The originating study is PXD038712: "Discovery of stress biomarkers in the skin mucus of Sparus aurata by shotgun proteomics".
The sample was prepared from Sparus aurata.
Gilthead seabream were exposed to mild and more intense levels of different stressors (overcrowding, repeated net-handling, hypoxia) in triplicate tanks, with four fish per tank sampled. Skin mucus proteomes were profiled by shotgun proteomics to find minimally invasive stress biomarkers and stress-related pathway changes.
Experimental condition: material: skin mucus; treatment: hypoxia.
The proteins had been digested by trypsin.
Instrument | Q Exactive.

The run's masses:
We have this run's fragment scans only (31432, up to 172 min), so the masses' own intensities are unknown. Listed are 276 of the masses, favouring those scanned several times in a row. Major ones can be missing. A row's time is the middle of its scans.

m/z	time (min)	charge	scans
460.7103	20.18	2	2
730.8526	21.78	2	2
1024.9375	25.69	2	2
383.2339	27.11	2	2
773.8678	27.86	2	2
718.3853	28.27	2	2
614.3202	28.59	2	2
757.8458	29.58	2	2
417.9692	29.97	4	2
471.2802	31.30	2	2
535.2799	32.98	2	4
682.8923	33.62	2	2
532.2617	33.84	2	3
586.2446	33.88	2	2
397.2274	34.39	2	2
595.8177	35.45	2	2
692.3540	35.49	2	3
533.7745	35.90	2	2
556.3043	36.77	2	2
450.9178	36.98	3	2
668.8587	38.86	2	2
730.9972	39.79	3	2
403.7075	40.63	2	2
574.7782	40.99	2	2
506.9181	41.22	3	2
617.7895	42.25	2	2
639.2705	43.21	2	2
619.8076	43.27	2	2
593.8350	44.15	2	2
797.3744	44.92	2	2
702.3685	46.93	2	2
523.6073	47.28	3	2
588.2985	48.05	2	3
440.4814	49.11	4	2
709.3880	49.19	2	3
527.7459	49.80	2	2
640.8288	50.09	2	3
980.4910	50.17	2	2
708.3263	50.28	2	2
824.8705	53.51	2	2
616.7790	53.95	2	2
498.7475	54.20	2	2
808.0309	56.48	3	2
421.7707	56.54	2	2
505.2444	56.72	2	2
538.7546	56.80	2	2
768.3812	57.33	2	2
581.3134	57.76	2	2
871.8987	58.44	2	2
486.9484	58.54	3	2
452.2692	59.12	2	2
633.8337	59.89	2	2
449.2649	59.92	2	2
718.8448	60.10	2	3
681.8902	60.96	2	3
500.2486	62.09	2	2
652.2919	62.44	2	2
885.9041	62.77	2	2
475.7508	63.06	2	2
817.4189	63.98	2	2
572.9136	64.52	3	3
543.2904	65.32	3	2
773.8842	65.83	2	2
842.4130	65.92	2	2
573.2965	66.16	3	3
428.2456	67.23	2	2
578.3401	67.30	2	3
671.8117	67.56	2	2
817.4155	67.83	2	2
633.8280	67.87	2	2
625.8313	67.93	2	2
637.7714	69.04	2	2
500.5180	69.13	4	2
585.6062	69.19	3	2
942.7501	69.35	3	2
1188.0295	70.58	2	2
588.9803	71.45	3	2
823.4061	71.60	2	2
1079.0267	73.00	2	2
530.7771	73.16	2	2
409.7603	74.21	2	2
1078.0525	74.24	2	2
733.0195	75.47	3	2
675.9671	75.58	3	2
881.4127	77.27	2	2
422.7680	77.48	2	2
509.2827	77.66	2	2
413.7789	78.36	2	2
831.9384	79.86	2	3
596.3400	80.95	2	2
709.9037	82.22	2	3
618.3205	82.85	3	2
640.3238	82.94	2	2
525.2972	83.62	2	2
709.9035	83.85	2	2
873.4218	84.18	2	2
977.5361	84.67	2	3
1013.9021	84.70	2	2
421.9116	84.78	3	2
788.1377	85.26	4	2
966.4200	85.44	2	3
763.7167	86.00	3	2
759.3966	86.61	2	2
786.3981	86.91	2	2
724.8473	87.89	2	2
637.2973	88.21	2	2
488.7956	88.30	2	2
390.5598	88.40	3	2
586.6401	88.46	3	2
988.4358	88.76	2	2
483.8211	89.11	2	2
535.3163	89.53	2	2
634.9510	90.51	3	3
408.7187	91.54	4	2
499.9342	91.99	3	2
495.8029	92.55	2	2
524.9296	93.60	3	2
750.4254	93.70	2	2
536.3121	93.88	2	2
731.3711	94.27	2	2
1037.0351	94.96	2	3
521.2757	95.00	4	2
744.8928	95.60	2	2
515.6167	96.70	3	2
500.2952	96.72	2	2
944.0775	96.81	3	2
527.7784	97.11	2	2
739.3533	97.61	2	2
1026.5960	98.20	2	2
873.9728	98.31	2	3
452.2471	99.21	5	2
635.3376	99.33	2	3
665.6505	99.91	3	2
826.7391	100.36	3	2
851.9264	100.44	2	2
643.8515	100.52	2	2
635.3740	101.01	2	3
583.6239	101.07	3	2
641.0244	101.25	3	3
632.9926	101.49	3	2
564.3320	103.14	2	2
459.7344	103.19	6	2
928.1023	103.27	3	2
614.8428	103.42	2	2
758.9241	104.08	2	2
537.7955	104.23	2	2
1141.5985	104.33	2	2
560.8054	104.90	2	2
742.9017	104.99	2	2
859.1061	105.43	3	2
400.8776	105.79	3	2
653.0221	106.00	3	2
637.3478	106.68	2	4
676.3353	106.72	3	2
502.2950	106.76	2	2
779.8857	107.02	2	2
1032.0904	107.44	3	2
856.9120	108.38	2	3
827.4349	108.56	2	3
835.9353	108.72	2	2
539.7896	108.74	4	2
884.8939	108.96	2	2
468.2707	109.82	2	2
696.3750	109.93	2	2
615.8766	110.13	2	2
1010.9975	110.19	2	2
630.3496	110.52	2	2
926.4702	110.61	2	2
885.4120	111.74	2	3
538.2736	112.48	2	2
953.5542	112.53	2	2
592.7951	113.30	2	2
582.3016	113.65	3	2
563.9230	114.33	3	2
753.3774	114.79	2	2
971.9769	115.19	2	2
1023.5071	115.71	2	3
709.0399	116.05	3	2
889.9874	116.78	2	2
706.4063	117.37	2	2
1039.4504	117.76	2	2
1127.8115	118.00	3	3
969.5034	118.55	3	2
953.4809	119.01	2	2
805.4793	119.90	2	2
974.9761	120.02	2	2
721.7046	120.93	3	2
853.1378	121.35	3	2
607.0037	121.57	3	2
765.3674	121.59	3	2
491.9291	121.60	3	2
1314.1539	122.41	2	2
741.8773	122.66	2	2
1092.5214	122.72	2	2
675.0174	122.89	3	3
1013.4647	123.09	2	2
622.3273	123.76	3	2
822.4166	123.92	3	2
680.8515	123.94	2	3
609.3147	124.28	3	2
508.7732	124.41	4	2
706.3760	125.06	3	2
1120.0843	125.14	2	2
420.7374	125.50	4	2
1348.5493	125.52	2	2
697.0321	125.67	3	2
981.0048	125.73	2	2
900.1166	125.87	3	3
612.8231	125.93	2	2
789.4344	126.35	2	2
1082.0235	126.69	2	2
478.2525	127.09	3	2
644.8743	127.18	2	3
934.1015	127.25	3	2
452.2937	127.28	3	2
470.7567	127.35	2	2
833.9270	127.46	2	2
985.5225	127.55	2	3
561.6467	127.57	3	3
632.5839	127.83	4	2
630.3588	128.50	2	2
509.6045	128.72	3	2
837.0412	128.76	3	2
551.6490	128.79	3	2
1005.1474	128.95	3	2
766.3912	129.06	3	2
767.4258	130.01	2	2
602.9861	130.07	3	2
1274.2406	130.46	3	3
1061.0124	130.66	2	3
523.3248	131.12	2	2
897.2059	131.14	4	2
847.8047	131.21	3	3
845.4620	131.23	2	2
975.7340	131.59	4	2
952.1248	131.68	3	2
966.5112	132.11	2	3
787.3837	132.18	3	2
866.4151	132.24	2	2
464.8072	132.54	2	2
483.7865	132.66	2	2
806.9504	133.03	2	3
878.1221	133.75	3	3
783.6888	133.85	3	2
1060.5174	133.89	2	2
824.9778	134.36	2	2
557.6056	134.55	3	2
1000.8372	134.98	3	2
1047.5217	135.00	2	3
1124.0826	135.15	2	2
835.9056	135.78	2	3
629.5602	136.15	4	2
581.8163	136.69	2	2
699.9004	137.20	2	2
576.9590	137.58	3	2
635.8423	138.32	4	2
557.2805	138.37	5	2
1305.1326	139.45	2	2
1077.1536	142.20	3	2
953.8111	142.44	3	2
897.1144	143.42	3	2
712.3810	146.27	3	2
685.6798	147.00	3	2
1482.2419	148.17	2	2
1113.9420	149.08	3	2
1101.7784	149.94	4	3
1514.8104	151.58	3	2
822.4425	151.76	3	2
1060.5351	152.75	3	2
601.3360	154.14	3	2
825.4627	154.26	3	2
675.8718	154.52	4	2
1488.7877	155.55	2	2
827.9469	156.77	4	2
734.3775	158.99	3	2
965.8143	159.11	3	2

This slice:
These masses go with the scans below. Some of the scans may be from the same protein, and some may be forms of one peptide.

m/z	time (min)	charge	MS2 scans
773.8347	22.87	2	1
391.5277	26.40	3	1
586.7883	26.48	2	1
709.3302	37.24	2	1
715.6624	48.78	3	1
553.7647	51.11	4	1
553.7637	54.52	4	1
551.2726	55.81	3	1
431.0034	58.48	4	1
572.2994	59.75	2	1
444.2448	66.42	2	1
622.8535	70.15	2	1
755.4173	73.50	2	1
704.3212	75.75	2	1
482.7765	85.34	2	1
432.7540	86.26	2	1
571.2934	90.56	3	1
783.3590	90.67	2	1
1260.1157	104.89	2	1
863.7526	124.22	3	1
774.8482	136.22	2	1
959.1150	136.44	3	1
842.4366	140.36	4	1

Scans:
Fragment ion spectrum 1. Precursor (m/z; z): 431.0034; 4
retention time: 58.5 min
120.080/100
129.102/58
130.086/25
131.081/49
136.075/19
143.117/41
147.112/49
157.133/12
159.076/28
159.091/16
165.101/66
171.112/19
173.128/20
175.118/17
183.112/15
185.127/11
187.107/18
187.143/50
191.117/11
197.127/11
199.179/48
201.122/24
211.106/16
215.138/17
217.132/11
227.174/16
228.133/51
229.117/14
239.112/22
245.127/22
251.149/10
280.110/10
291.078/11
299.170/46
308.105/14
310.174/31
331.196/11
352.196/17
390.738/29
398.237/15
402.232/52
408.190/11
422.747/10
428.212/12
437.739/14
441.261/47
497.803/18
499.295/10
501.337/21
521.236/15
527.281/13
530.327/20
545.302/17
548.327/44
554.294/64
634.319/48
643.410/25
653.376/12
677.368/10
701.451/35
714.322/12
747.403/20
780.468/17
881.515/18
Best candidate: VQAVEVTITHLKPGTK
Est. probability: 0.99
Ions assigned: 129.102 y1-H2O+; 130.086 y1-NH3+; 147.112 y1+; 211.106 b2-NH3+; 228.133 b2+; 299.170 b3+; 352.196 internal ITH; 390.738 y7++; 398.237 b4+; 402.232 y4+; 428.212 internal QAVE; 441.261 y8++; 497.803 y9++; 527.281 b5+; 530.327 y5+; 548.327 y10++; 643.410 y6+; 653.376 y12-H2O++; 780.468 y7+; 881.515 y8+

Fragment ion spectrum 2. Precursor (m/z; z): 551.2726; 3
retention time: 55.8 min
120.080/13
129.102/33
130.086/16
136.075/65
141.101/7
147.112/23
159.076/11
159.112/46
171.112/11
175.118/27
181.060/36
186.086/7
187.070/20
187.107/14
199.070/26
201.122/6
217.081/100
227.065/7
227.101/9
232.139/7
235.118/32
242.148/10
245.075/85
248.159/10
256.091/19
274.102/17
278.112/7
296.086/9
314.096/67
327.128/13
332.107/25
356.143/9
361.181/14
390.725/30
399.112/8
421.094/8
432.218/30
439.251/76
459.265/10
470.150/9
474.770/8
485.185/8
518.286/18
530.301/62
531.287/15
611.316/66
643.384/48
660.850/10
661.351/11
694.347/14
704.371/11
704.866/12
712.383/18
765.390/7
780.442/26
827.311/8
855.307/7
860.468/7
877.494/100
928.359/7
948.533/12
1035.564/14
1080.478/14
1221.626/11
Best candidate: DESVGESAPHIANIGR
Est. probability: 0.99
Ions assigned: 159.076 internal SA; 159.112 internal SV-CO; 171.112 internal IG; 175.118 y1+; 186.086 internal AN; 187.070 internal GE; 187.107 internal SV; 217.081 a2+; 227.065 b2-H2O+; 232.139 y2+; 235.118 internal PH; 245.075 b2+; 256.091 internal GES-H2O; 274.102 internal GES; 314.096 b3-H2O+; 332.107 b3+; 390.725 y7++; 439.251 y8++; 459.265 y4+; 474.770 y9++; 518.286 y10++; 530.301 y5+; 611.316 y12++; 643.384 y6+; 660.850 y13++; 661.351 y13++ iso1; 704.371 y14++; 780.442 y7+; 860.468 y8-NH3+; 877.494 y8+; 948.533 y9+; 1035.564 y10+; 1221.626 y12+

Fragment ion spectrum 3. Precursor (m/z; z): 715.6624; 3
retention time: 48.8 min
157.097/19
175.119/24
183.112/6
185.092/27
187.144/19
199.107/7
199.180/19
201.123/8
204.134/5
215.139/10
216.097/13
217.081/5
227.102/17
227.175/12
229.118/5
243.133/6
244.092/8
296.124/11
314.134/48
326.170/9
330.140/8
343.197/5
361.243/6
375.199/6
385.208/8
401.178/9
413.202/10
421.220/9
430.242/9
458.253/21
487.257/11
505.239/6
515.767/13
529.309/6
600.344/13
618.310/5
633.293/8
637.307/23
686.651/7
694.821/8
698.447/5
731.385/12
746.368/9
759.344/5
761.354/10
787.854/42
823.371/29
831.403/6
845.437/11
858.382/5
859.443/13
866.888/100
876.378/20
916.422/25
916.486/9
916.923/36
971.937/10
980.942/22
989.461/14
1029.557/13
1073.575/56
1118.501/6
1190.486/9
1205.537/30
Best candidate: SPEVSAGEDQDDAARLEAER
Est. probability: 0.99
Ions assigned: 157.097 a2+; 175.119 y1+; 185.092 b2+; 199.107 internal PE-CO; 201.123 internal EV-CO; 215.139 internal LE-CO; 227.102 internal PE; 229.118 internal EV; 243.133 internal LE; 244.092 internal DQ; 296.124 b3-H2O+; 314.134 b3+; 326.170 internal PEV; 375.199 y3+; 385.208 a4+; 413.202 b4+; 458.253 y8++; 515.767 y9++; 637.307 y11++; 686.651 y19+++; 694.821 y12++; 759.344 y13++; 787.854 y14++; 823.371 y15++; 858.382 y16-NH3++; 866.888 y16++; 916.422 y17++; 916.923 y17++ iso1; 971.937 y18-H2O++; 980.942 y18++
Likely also present: TNNALAVQVDAEGK (2+), giving 204.134 y2+; 216.097 b2+; 330.140 b3+; 401.178 b4+; 618.310 y6+; 746.368 y7+; 845.437 y8+; 1029.557 y10+

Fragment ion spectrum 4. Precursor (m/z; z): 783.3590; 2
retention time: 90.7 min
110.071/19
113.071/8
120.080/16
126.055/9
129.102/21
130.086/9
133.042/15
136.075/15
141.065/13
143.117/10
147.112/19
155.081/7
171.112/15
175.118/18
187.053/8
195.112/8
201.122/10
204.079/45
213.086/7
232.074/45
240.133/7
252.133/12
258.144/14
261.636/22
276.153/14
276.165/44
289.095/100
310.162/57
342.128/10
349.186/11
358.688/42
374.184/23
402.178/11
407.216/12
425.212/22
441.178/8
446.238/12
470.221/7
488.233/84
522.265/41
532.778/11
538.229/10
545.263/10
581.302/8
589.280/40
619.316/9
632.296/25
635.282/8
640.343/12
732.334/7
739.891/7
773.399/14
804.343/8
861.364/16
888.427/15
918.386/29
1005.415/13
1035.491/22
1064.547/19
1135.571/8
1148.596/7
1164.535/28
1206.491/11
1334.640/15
Best candidate: C[Carbamidomethyl]AGIEFDAITPDEK
Est. probability: 0.99
Ions assigned: 120.080 immonium F; 129.102 y1-H2O+; 130.086 y1-NH3+; 133.042 a1+; 143.117 internal GI-CO; 147.112 y1+; 171.112 internal GI; 204.079 a2+; 213.086 internal PD; 232.074 b2+; 258.144 y2-H2O+; 276.153 y2+; 289.095 b3+; 342.128 internal PDE; 374.184 a4+; 402.178 b4+; 470.221 y4-H2O+; 488.233 y4+; 589.280 y5+; 773.399 y7+; 888.427 y8+; 1035.491 y9+; 1164.535 y10+; 1334.640 y12+

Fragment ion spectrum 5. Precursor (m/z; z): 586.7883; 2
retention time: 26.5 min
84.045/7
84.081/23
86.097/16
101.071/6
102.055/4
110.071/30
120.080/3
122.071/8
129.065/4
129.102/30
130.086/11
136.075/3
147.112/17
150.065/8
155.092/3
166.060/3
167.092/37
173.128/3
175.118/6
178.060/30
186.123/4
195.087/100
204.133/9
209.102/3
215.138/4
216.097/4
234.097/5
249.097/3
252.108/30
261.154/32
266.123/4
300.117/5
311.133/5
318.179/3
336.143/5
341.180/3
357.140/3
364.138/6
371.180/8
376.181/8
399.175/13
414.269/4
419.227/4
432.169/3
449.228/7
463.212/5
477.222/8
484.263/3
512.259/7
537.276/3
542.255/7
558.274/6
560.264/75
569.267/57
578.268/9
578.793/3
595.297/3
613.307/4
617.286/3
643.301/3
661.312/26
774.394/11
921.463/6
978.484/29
Best candidate: GHGFITPSDGGK
Est. probability: 0.99
Ions assigned: 84.081 immonium K-NH3; 86.097 immonium L/I; 110.071 immonium H; 120.080 immonium F; 129.102 y1-H2O+; 130.086 y1-NH3+; 147.112 y1+; 167.092 a2+; 186.123 y2-H2O+; 195.087 b2+; 204.133 y2+; 215.138 internal IT; 234.097 b3-H2O+; 252.108 b3+; 261.154 y3+; 300.117 internal PSD; 318.179 internal GFI; 357.140 internal PSDG; 371.180 a4+; 376.181 y4+; 399.175 b4+; 419.227 internal GFIT; 463.212 y5+; 484.263 a5+; 512.259 b5+; 542.255 y6-H2O+; 558.274 y11++; 560.264 y6+; 578.268 precursor-NH3++; 595.297 b6-H2O+; 613.307 b6+; 643.301 y7-H2O+; 661.312 y7+; 774.394 y8+; 921.463 y9+; 978.484 y10+

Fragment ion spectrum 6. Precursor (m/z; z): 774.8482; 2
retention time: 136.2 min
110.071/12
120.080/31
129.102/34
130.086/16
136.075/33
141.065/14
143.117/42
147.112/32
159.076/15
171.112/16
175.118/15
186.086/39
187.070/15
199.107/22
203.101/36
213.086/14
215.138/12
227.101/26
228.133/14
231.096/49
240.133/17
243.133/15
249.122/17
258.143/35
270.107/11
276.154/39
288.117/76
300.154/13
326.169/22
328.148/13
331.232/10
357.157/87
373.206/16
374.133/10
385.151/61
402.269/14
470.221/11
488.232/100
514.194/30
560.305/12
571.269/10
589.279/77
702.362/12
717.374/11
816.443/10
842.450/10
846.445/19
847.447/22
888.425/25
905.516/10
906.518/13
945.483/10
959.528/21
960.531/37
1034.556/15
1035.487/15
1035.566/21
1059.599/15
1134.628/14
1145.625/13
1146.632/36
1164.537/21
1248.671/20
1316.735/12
Against scan 4, this peptide measures about 17.02 Da lighter. Shared peaks include that scan's y1+, y2+, y4+, y5+, y8+, y9+ and y10+. Shifted by that mass: scan 4's b4+ to 385.151.
Best candidate: C[Pyro-carbamidomethyl]AGIEFDAITPDEK
Est. probability: 0.70
Ions assigned: 120.080 immonium F; 129.102 y1-H2O+; 130.086 y1-NH3+; 147.112 y1+; 258.143 y2-H2O+; 276.154 y2+; 300.154 internal GIE; 357.157 a4+; 385.151 b4+; 470.221 y4-H2O+; 488.232 y4+; 514.194 b5+; 571.269 y5-H2O+; 589.279 y5+; 702.362 y6+; 888.425 y8+; 1035.487 y9+; 1164.537 y10+

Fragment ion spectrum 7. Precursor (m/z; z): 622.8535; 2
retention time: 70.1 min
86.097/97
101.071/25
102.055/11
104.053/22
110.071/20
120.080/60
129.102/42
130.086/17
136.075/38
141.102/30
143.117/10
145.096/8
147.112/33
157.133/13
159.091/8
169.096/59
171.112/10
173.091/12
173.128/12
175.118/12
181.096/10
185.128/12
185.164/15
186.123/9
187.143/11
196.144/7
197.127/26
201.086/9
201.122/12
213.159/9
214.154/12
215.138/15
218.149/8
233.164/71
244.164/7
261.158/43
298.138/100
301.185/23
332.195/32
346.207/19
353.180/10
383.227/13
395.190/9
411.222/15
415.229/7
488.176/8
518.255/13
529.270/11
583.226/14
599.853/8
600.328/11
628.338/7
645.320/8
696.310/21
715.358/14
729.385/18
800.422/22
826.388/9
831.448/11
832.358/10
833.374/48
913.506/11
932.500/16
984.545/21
Best candidate: FIALATVNNPGK
Est. probability: 0.99
Ions assigned: 86.097 immonium L/I; 120.080 immonium F; 129.102 y1-H2O+; 130.086 y1-NH3+; 147.112 y1+; 186.123 y2-H2O+; 233.164 a2+; 261.158 b2+; 301.185 y3+; 332.195 b3+; 415.229 y4+; 529.270 y5+; 628.338 y6+; 729.385 y7+; 800.422 y8+; 913.506 y9+; 984.545 y10+

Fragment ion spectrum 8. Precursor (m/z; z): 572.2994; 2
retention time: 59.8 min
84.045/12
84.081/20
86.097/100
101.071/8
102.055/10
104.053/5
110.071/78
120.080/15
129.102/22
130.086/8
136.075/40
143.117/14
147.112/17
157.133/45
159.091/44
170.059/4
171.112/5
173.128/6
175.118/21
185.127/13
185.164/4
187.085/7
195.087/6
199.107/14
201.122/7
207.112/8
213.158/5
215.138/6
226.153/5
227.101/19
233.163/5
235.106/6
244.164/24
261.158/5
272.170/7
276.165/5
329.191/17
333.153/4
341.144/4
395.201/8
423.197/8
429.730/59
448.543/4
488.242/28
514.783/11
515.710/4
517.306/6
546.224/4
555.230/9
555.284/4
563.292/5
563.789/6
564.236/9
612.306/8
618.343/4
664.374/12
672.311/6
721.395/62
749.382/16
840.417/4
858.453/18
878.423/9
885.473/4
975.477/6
Best candidate: DGLHGFQITR
Est. probability: 0.99
Ions assigned: 84.045 immonium Q-NH3; 86.097 immonium L/I; 101.071 immonium Q; 110.071 immonium H; 120.080 immonium F; 143.117 internal GL-CO; 171.112 internal GL; 175.118 y1+; 195.087 internal HG; 215.138 internal IT; 276.165 y2+; 333.153 internal GFQ; 395.201 a4+; 423.197 b4+; 429.730 y7++; 514.783 y9++; 517.306 y4+; 563.292 precursor-H2O++; 563.789 precursor-H2O++ iso1; 664.374 y5+; 721.395 y6+; 858.453 y7+

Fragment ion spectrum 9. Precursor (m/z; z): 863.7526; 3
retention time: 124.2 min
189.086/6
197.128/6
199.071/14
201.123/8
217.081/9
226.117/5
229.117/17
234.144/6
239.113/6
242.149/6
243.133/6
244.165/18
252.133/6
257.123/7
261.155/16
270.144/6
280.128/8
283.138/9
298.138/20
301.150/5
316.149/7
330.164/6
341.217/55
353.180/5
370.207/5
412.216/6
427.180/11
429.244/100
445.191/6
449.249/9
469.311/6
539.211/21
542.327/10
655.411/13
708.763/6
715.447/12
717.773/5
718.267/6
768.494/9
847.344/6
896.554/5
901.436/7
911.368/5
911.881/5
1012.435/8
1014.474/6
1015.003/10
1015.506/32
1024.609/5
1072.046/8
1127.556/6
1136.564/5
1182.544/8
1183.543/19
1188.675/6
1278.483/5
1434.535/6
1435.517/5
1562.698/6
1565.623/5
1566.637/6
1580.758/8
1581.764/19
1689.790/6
Best candidate: YGPGFHSDMDGNSSIQQILIPANK
Est. probability: 0.90
Ions assigned: 261.155 y2+; 283.138 internal PAN; 370.207 internal IQQ; 412.216 y4-NH3+; 429.244 y4+; 542.327 y5+; 655.411 y6+; 717.773 b14-H2O++; 718.267 b14-NH3++; 768.494 y7+; 847.344 b16++; 896.554 y8+; 911.368 b17++; 1024.609 y9+; 1127.556 y21-H2O++; 1278.483 b12+; 1434.535 b14-H2O+; 1435.517 b14-NH3+; 1565.623 b15+; 1566.637 b15+ iso1
Likely also present: ESVELPLTHPEYYEEMGIKPPK (3+), giving 217.081 b2+; 244.165 y2+; 316.149 b3+; 341.217 y3+; 445.191 b4+; 469.311 y4+; 1580.758 y13+

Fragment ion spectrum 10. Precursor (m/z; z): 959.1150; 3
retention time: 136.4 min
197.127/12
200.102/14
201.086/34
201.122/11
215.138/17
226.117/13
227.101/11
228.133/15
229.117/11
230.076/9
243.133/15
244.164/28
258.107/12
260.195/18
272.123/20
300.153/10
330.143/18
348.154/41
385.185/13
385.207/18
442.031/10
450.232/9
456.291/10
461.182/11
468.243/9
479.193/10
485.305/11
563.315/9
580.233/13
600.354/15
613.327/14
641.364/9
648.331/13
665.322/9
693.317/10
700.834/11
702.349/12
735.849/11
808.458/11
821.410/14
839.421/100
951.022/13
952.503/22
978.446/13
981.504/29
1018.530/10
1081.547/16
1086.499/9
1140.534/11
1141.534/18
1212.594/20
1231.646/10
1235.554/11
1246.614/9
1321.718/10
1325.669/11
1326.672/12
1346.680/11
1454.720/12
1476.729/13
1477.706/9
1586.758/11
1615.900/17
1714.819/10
Best candidate: EAFMVQAQEQQMELMEIPEHTDLK
Est. probability: 0.90
Ions assigned: 201.086 b2+; 260.195 y2+; 330.143 b3-H2O+; 348.154 b3+; 461.182 b4-H2O+; 468.243 y8-NH3++; 479.193 b4+; 580.233 internal PEHTD; 613.327 y5+; 693.317 internal PEHTDL; 821.410 y7-H2O+; 839.421 y7+; 952.503 y8+; 1081.547 y9+; 1140.534 y19-H2O++; 1212.594 y10+; 1325.669 y11+; 1326.672 y11+ iso1; 1454.720 y12+

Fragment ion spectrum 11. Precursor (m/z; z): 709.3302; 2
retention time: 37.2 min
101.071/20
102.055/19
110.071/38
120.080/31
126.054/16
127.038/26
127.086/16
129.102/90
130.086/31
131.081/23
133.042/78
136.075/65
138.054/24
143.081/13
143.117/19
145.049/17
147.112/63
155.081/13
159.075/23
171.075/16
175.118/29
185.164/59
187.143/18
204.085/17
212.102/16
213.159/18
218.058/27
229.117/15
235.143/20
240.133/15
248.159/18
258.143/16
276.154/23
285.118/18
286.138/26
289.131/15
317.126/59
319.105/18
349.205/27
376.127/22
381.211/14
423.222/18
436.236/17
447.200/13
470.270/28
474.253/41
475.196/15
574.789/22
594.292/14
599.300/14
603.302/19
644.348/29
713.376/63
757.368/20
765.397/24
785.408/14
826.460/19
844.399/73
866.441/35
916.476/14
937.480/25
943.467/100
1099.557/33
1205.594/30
Best candidate: SAC[Carbamidomethyl]GVVSSAYSTTK
Est. probability: 0.99
Ions assigned: 129.102 y1-H2O+; 130.086 y1-NH3+; 131.081 a2+; 133.042 immonium C(cam); 136.075 immonium Y; 147.112 y1+; 159.075 b2+; 248.159 y2+; 317.126 internal C[Carbamidomethyl]GV; 319.105 b3+; 349.205 y3+; 376.127 b4+; 436.236 y4+; 447.200 a5+; 475.196 b5+; 599.300 y5+; 757.368 y7+; 844.399 y8+; 943.467 y9+; 1099.557 y11+

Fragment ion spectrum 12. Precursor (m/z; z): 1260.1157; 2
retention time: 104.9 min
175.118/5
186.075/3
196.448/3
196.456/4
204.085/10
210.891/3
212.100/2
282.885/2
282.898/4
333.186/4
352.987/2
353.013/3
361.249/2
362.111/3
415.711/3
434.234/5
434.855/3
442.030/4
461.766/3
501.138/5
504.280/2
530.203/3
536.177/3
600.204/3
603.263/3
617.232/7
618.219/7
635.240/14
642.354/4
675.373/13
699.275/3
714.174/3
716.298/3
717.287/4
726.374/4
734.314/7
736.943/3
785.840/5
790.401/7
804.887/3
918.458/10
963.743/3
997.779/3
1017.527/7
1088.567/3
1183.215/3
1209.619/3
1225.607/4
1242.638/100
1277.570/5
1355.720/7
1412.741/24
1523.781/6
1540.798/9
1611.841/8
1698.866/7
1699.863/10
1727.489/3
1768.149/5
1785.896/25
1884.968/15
Best candidate: SSC[Carbamidomethyl]SNVVSSAQGLPGAVQDQLTSAR
Est. probability: 0.99
Ions assigned: 175.118 y1+; 333.186 y3+; 362.111 internal C[Carbamidomethyl]SN; 434.234 y4+; 536.177 b5+; 617.232 b6-H2O+; 618.219 b6-NH3+; 635.240 b6+; 675.373 y6+; 716.298 b7-H2O+; 717.287 b7-NH3+; 734.314 b7+; 790.401 y7+; 918.458 y8+; 1017.527 y9+; 1088.567 y10+; 1225.607 y12-NH3+; 1242.638 y12+; 1277.570 b13+; 1355.720 y13+; 1412.741 y14+; 1523.781 y15-NH3+; 1540.798 y15+; 1611.841 y16+; 1698.866 y17+; 1699.863 y17+ iso1; 1785.896 y18+; 1884.968 y19+

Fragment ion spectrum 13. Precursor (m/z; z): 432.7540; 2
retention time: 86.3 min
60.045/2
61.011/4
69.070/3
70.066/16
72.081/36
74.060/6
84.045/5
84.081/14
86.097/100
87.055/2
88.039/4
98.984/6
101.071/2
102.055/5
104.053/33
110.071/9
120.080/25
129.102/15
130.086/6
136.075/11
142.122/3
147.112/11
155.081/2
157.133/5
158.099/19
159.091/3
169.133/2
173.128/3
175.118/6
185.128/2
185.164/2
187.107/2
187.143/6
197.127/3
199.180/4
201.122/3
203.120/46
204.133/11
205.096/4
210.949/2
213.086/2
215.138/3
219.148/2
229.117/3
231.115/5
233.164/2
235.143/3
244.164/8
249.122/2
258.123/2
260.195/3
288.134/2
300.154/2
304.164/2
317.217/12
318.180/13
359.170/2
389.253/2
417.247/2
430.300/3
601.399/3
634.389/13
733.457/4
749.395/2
Best candidate: MVGFIIGK
Est. probability: 0.99
Ions assigned: 72.081 immonium V; 84.081 immonium K-NH3; 86.097 immonium L/I; 104.053 immonium M; 120.080 immonium F; 129.102 y1-H2O+; 130.086 y1-NH3+; 147.112 y1+; 187.107 y2-NH3+; 203.120 a2+; 204.133 y2+; 205.096 internal GF; 231.115 b2+; 288.134 b3+; 304.164 internal VGF; 317.217 y3+; 318.180 internal GFI; 417.247 internal VGFI; 430.300 y4+; 634.389 y6+; 733.457 y7+

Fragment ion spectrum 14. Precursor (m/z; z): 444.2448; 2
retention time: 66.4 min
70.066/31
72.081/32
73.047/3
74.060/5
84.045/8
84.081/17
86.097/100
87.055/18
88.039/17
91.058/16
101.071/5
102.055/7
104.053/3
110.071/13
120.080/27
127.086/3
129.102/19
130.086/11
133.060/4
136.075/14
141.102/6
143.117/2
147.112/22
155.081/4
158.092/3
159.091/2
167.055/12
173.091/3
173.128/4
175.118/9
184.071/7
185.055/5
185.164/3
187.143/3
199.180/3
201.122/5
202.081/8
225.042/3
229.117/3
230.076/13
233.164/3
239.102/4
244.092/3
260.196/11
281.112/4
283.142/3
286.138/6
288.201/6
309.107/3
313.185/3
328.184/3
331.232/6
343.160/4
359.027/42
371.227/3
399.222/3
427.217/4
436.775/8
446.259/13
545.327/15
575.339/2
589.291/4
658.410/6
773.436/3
Best candidate: NDLVDALK
Est. probability: 0.99
Ions assigned: 72.081 immonium V; 84.081 immonium K-NH3; 86.097 immonium L/I; 87.055 a1+; 88.039 immonium D; 129.102 y1-H2O+; 130.086 y1-NH3+; 147.112 y1+; 201.122 internal DL-CO; 202.081 a2+; 229.117 internal DL; 230.076 b2+; 260.196 y2+; 286.138 internal VDA; 328.184 internal DLV; 331.232 y3+; 343.160 b3+; 399.222 internal LVDA; 446.259 y4+; 545.327 y5+; 658.410 y6+; 773.436 y7+

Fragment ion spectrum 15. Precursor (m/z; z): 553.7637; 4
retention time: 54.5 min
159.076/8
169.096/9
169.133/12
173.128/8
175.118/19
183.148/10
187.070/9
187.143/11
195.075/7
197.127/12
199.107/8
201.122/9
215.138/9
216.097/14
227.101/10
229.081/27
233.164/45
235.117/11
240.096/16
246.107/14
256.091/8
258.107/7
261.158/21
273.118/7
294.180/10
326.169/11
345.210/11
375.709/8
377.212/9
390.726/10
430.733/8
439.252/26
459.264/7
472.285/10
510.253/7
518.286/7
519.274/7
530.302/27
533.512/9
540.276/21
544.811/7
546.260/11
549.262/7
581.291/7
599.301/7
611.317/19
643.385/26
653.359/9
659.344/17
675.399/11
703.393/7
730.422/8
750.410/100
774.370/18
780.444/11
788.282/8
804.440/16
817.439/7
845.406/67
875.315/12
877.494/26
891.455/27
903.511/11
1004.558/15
Relative to scan 2, the neutral mass is about 560.23 Da heavier. The peaks in common include scan 2's y5+, y6+, y7+, y7++, y8+, y8++, y10++ and y12++.
Best candidate: QM[Oxidation]ERDESVGESAPHIANIGR
Est. probability: 0.90
Ions assigned: 175.118 y1+; 390.726 y7++; 439.252 y8++; 459.264 y4+; 518.286 y10++; 530.302 y5+; 549.262 precursor-H2O++++; 611.317 y12++; 643.385 y6+; 780.444 y7+; 788.282 b6-NH3+; 875.315 b7-NH3+; 877.494 y8+

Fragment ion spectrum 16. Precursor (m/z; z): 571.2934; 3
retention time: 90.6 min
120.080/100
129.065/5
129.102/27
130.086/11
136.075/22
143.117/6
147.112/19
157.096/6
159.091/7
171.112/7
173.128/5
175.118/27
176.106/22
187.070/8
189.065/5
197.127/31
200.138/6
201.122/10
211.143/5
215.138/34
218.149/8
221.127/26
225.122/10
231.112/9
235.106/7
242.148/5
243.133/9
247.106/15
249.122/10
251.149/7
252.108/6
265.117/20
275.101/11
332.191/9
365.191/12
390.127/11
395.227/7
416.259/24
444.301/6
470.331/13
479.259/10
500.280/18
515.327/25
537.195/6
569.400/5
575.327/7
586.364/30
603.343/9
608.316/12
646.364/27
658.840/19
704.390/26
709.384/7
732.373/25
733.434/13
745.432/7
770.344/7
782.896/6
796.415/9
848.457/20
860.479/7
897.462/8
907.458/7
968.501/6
Best candidate: FTFTSEPTIEDIRR
Est. probability: 0.99
Ions assigned: 120.080 immonium F; 175.118 y1+; 221.127 a2+; 231.112 b2-H2O+; 249.122 b2+; 444.301 y3+; 500.280 y8++; 608.316 y10++; 658.840 y11++; 732.373 y12++; 782.896 y13++
Likely also present: LHVSNLGEGVTSEVLR (3+), giving 251.149 b2+; 603.343 y5+; 704.390 y6+; 860.479 y8+; 907.458 b9+

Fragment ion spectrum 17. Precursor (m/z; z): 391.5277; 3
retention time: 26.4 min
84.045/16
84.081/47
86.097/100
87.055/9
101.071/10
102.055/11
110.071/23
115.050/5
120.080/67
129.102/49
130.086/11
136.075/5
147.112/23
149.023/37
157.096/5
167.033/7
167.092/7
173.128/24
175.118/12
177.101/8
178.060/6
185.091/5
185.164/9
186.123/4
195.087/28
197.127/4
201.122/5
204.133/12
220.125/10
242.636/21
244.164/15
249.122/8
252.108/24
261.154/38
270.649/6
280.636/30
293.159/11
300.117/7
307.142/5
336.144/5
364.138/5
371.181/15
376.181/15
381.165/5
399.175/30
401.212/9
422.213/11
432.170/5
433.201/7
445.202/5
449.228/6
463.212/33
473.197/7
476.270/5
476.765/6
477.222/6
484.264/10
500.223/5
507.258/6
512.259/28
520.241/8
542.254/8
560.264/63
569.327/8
The same neutral mass as scan 5, at another charge and at about the same time. The peaks in common include that scan's b4+, b5+, y1+, y2+, y3+, y4+, y5+ and y6+.
Best candidate: GHGFITPSDGGK
Est. probability: 0.99
Ions assigned: 84.081 immonium K-NH3; 86.097 immonium L/I; 87.055 internal GG-CO; 110.071 immonium H; 115.050 internal GG; 120.080 immonium F; 129.102 y1-H2O+; 130.086 y1-NH3+; 147.112 y1+; 157.096 internal PS-CO; 167.092 a2+; 185.091 internal PS; 186.123 y2-H2O+; 195.087 b2+; 204.133 y2+; 252.108 b3+; 261.154 y3+; 280.636 y6++; 300.117 internal PSD; 371.181 a4+; 376.181 y4+; 381.165 b4-H2O+; 399.175 b4+; 445.202 y5-H2O+; 463.212 y5+; 484.264 a5+; 512.259 b5+; 542.254 y6-H2O+; 560.264 y6+

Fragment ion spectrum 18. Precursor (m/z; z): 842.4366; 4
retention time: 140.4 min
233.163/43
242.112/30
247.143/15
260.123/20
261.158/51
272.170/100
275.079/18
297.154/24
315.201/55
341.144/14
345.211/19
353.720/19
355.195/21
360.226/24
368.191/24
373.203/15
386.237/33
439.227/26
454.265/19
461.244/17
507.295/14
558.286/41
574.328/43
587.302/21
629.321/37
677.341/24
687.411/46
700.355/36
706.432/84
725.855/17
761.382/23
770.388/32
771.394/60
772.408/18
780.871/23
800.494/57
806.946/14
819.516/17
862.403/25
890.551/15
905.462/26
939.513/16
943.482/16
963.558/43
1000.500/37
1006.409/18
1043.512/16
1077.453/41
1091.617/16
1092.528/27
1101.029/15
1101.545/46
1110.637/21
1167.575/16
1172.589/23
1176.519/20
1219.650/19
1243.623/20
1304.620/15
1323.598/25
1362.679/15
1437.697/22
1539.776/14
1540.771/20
Best candidate: ALTSVDIGSLIC[Carbamidomethyl]NVGAGGAAPAGAAATGTAAAAGDAPAK
Est. probability: 0.90
Ions assigned: 242.112 internal TGT-H2O; 260.123 internal TGT; 297.154 internal GAAP; 315.201 y3+; 341.144 internal GDAP; 345.211 a4+; 355.195 b4-H2O+; 368.191 internal PAGAA; 373.203 b4+; 386.237 y4+; 439.227 internal PAGAAA; 454.265 b5-H2O+; 558.286 y6+; 587.302 b6+; 629.321 y7+; 677.341 y17-H2O++; 700.355 y8+; 761.382 y19-H2O++; 770.388 y19++; 771.394 y9+; 939.513 b10-H2O+; 943.482 y11+; 1000.500 y12+; 1101.545 y13+; 1172.589 y14+; 1243.623 y15+; 1539.776 y19+; 1540.771 y19+ iso1

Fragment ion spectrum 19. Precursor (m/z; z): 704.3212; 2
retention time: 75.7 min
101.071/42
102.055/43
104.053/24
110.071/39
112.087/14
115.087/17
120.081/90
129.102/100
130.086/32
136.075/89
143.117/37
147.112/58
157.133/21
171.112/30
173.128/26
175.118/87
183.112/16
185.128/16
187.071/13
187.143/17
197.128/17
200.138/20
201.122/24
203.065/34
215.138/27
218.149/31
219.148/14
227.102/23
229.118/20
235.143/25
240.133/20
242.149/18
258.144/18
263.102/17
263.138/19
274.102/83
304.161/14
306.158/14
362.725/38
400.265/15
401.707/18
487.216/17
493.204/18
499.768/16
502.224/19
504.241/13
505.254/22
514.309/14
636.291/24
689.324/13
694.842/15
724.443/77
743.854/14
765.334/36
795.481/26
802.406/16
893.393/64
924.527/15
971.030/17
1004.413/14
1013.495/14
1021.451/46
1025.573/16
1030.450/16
Best candidate: SDALQQEMAQMR
Est. probability: 0.99
Ions assigned: 101.071 immonium Q; 102.055 immonium E; 104.053 immonium M; 112.087 immonium R-NH3; 175.118 y1+; 203.065 b2+; 274.102 b3+; 306.158 y2+; 502.224 y8-H2O++; 505.254 y4+; 636.291 y5+; 765.334 y6+; 893.393 y7+; 1021.451 y8+

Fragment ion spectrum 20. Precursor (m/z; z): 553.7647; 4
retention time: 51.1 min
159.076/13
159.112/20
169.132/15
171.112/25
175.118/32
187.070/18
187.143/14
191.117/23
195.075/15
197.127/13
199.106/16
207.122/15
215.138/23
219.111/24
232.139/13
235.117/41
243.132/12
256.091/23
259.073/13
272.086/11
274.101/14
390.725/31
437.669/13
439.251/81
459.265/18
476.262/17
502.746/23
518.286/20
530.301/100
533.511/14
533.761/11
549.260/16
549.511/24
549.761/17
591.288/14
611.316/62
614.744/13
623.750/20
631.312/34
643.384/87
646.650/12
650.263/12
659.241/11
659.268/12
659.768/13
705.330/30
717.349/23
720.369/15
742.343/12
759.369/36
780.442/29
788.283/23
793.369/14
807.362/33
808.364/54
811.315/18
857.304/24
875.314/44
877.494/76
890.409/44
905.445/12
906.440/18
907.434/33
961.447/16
The same precursor as scan 15, but 3 min earlier. The peaks in common include scan 15's y5+, y6+, y7+, y7++, y8+, y8++, y10++ and y12++.
Best candidate: QM[Oxidation]ERDESVGESAPHIANIGR
Est. probability: 0.90
Ions assigned: 159.076 internal SA; 171.112 internal IG; 175.118 y1+; 187.070 internal GE; 207.122 internal PH-CO; 232.139 y2+; 235.117 internal PH; 256.091 internal GES-H2O; 259.073 b2-NH3+; 274.101 internal GES; 390.725 y7++; 437.669 b7-H2O++; 439.251 y8++; 459.265 y4+; 518.286 y10++; 530.301 y5+; 549.260 precursor-H2O++++; 549.511 precursor-NH3++++; 549.761 precursor-NH3++++ iso1; 611.316 y12++; 623.750 b11-H2O++; 643.384 y6+; 659.241 b5-NH3+; 659.268 b12-H2O++; 659.768 b12-H2O++ iso1; 780.442 y7+; 788.283 b6-NH3+; 875.314 b7-NH3+; 877.494 y8+
Likely also present: FAMQNLNDR (2+), giving 219.111 b2+; 631.312 y5+; 705.330 b6+; 759.369 y6+; 890.409 y7+; 961.447 y8+

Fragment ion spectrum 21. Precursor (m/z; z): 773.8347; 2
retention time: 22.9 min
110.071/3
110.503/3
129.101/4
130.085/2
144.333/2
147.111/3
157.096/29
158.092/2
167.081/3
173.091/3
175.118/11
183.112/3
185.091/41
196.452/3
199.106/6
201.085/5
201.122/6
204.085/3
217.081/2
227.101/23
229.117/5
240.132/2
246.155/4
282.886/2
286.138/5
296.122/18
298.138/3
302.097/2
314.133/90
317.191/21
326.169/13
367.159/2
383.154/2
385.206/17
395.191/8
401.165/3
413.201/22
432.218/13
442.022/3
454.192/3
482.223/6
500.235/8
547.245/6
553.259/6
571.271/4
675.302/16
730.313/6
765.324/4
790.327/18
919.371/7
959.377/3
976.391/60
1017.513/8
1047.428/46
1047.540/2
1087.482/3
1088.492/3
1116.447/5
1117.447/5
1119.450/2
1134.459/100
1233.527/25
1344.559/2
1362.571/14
Against scan 3, the neutral mass is about 598.31 Da lighter. Recurring here: scan 3's b2+, b3+, b4+ and y1+.
Best candidate: SPEVSAGEDQDDAAR
Est. probability: 0.99
Ions assigned: 157.096 a2+; 158.092 y1-NH3+; 167.081 b2-H2O+; 175.118 y1+; 185.091 b2+; 199.106 internal PE-CO; 201.122 internal EV-CO; 227.101 internal PE; 229.117 internal EV; 246.155 y2+; 286.138 a3+; 296.122 b3-H2O+; 302.097 internal GED; 314.133 b3+; 317.191 y3+; 326.169 internal PEV; 385.206 a4+; 395.191 b4-H2O+; 413.201 b4+; 432.218 y4+; 482.223 b5-H2O+; 500.235 b5+; 547.245 y5+; 553.259 b6-H2O+; 571.271 b6+; 675.302 y6+; 730.313 y14++; 765.324 precursor-NH3++; 790.327 y7+; 919.371 y8+; 976.391 y9+; 1047.428 y10+; 1116.447 y11-H2O+; 1117.447 y11-H2O+ iso1; 1134.459 y11+; 1233.527 y12+; 1344.559 y13-H2O+; 1362.571 y13+

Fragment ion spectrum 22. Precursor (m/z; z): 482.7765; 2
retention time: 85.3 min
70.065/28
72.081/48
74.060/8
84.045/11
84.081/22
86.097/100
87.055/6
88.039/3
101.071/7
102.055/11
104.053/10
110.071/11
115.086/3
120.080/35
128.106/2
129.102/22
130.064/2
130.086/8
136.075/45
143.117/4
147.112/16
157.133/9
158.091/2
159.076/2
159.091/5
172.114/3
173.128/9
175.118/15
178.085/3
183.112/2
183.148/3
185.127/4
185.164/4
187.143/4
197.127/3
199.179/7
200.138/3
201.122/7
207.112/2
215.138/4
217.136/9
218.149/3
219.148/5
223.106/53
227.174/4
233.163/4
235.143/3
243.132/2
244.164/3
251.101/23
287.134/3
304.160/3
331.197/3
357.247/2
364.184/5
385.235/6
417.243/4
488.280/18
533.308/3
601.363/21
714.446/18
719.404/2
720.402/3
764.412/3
Best candidate: SYLLALER
Est. probability: 0.99
Ions assigned: 84.045 immonium E-H2O; 86.097 immonium L/I; 102.055 immonium E; 136.075 immonium Y; 157.133 internal LA-CO; 158.091 y1-NH3+; 175.118 y1+; 185.127 internal LA; 199.179 internal LL-CO; 215.138 internal LE-CO; 223.106 a2+; 227.174 internal LL; 243.132 internal LE; 251.101 b2+; 287.134 y2-NH3+; 304.160 y2+; 364.184 b3+; 417.243 y3+; 488.280 y4+; 601.363 y5+; 714.446 y6+

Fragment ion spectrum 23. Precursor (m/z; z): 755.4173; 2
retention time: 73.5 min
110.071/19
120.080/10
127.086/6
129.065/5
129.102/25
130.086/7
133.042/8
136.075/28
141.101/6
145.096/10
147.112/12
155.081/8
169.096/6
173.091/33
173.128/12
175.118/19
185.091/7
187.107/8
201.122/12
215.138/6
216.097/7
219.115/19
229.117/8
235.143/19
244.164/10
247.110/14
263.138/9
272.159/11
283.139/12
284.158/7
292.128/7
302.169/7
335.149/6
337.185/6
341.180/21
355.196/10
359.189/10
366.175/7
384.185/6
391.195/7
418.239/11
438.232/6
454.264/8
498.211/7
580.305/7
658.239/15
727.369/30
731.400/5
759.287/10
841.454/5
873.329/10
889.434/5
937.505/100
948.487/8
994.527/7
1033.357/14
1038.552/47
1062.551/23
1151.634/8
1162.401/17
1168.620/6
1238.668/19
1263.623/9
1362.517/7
Best candidate: TAVSITPLPSPSPSR
Est. probability: 0.99
Ions assigned: 145.096 a2+; 155.081 b2-H2O+; 173.091 b2+; 175.118 y1+; 244.164 a3+; 272.159 b3+; 284.158 internal SIT-H2O; 302.169 internal SIT; 341.180 b4-H2O+; 359.189 b4+; 454.264 b5-H2O+; 727.369 y7+; 937.505 y9+; 1038.552 y10+; 1151.634 b12+; 1238.668 y12+

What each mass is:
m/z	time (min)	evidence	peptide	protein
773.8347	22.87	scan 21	SPEVSAGEDQDDAAR	Caldesmon 1b (A0A671WYI9)
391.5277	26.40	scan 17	GHGFITPSDGGK	carhsp1
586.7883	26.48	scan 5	GHGFITPSDGGK	carhsp1
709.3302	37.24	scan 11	SAC[Carbamidomethyl]GVVSSAYSTTK	plin3
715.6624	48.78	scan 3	SPEVSAGEDQDDAARLEAER	Caldesmon 1b (A0A671WYI9)
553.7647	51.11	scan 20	QM[Oxidation]ERDESVGESAPHIANIGR	CAPZB
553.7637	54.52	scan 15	QM[Oxidation]ERDESVGESAPHIANIGR	CAPZB
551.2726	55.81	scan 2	DESVGESAPHIANIGR	CAPZB
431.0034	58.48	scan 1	VQAVEVTITHLKPGTK	carhsp1
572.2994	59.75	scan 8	DGLHGFQITR	hpxb
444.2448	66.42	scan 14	NDLVDALK	CAPZB
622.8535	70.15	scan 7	FIALATVNNPGK	CWF19L1
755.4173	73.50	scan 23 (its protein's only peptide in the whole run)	TAVSITPLPSPSPSR	BAIAP2L1 (rests on one peptide)
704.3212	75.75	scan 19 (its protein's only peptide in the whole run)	SDALQQEMAQMR	ATG16L1 (rests on one peptide)
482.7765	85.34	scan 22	SYLLALER	SART3
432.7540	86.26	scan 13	MVGFIIGK	FUBP3
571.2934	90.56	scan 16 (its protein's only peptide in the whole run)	FTFTSEPTIEDIRR	DCTPP1 (rests on one peptide)
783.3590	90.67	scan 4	C[Carbamidomethyl]AGIEFDAITPDEK	hpxb
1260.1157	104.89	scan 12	SSC[Carbamidomethyl]SNVVSSAQGLPGAVQDQLTSAR	plin3
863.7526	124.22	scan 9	YGPGFHSDMDGNSSIQQILIPANK	FUBP3
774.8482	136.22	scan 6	C[Pyro-carbamidomethyl]AGIEFDAITPDEK (uncertain)	hpxb, if the peptide is right
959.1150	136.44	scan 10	EAFMVQAQEQQMELMEIPEHTDLK	CWF19L1
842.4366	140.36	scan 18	ALTSVDIGSLIC[Carbamidomethyl]NVGAGGAAPAGAAATGTAAAAGDAPAK	RPLP1

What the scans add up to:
- Scans 1, 5 and 17: 2 peptides of Calcium regulated heat stable protein 1 (carhsp1, A0A671XST8). These scans cover residues 90-101 and 136-151 of its 162 residues.
- Scans 2, 14, 15 and 20: 3 peptides of F-actin-capping protein subunit beta (CAPZB, A0A671TJJ0). These scans cover residues 204-223 and 268-275 of its 280 residues.
- Scans 3 and 21: 2 peptides of Caldesmon 1b (A0A671WYI9). These scans cover residues 149-168 of its 483 residues.
- Scans 4 and 8: 2 peptides of Hemopexin (hpxb, A0A671UBA2). These scans cover residues 40-53 and 278-287 of its 435 residues. Scan 6 may belong here too.
- Scans 7 and 10: 2 peptides of CWF19-like protein 1 (CWF19L1, A0A671YAG3). These scans cover residues 224-235 and 454-477 of its 558 residues.
- Scans 9 and 13: 2 peptides of Far upstream element (FUSE) binding protein 3 (FUBP3, A0A671YSK0). These scans cover residues 89-96 and 151-174 of its 565 residues.
- Scans 11 and 12: 2 peptides of Perilipin (plin3, A0A671XBN6). These scans cover residues 37-50 and 326-350 of its 426 residues.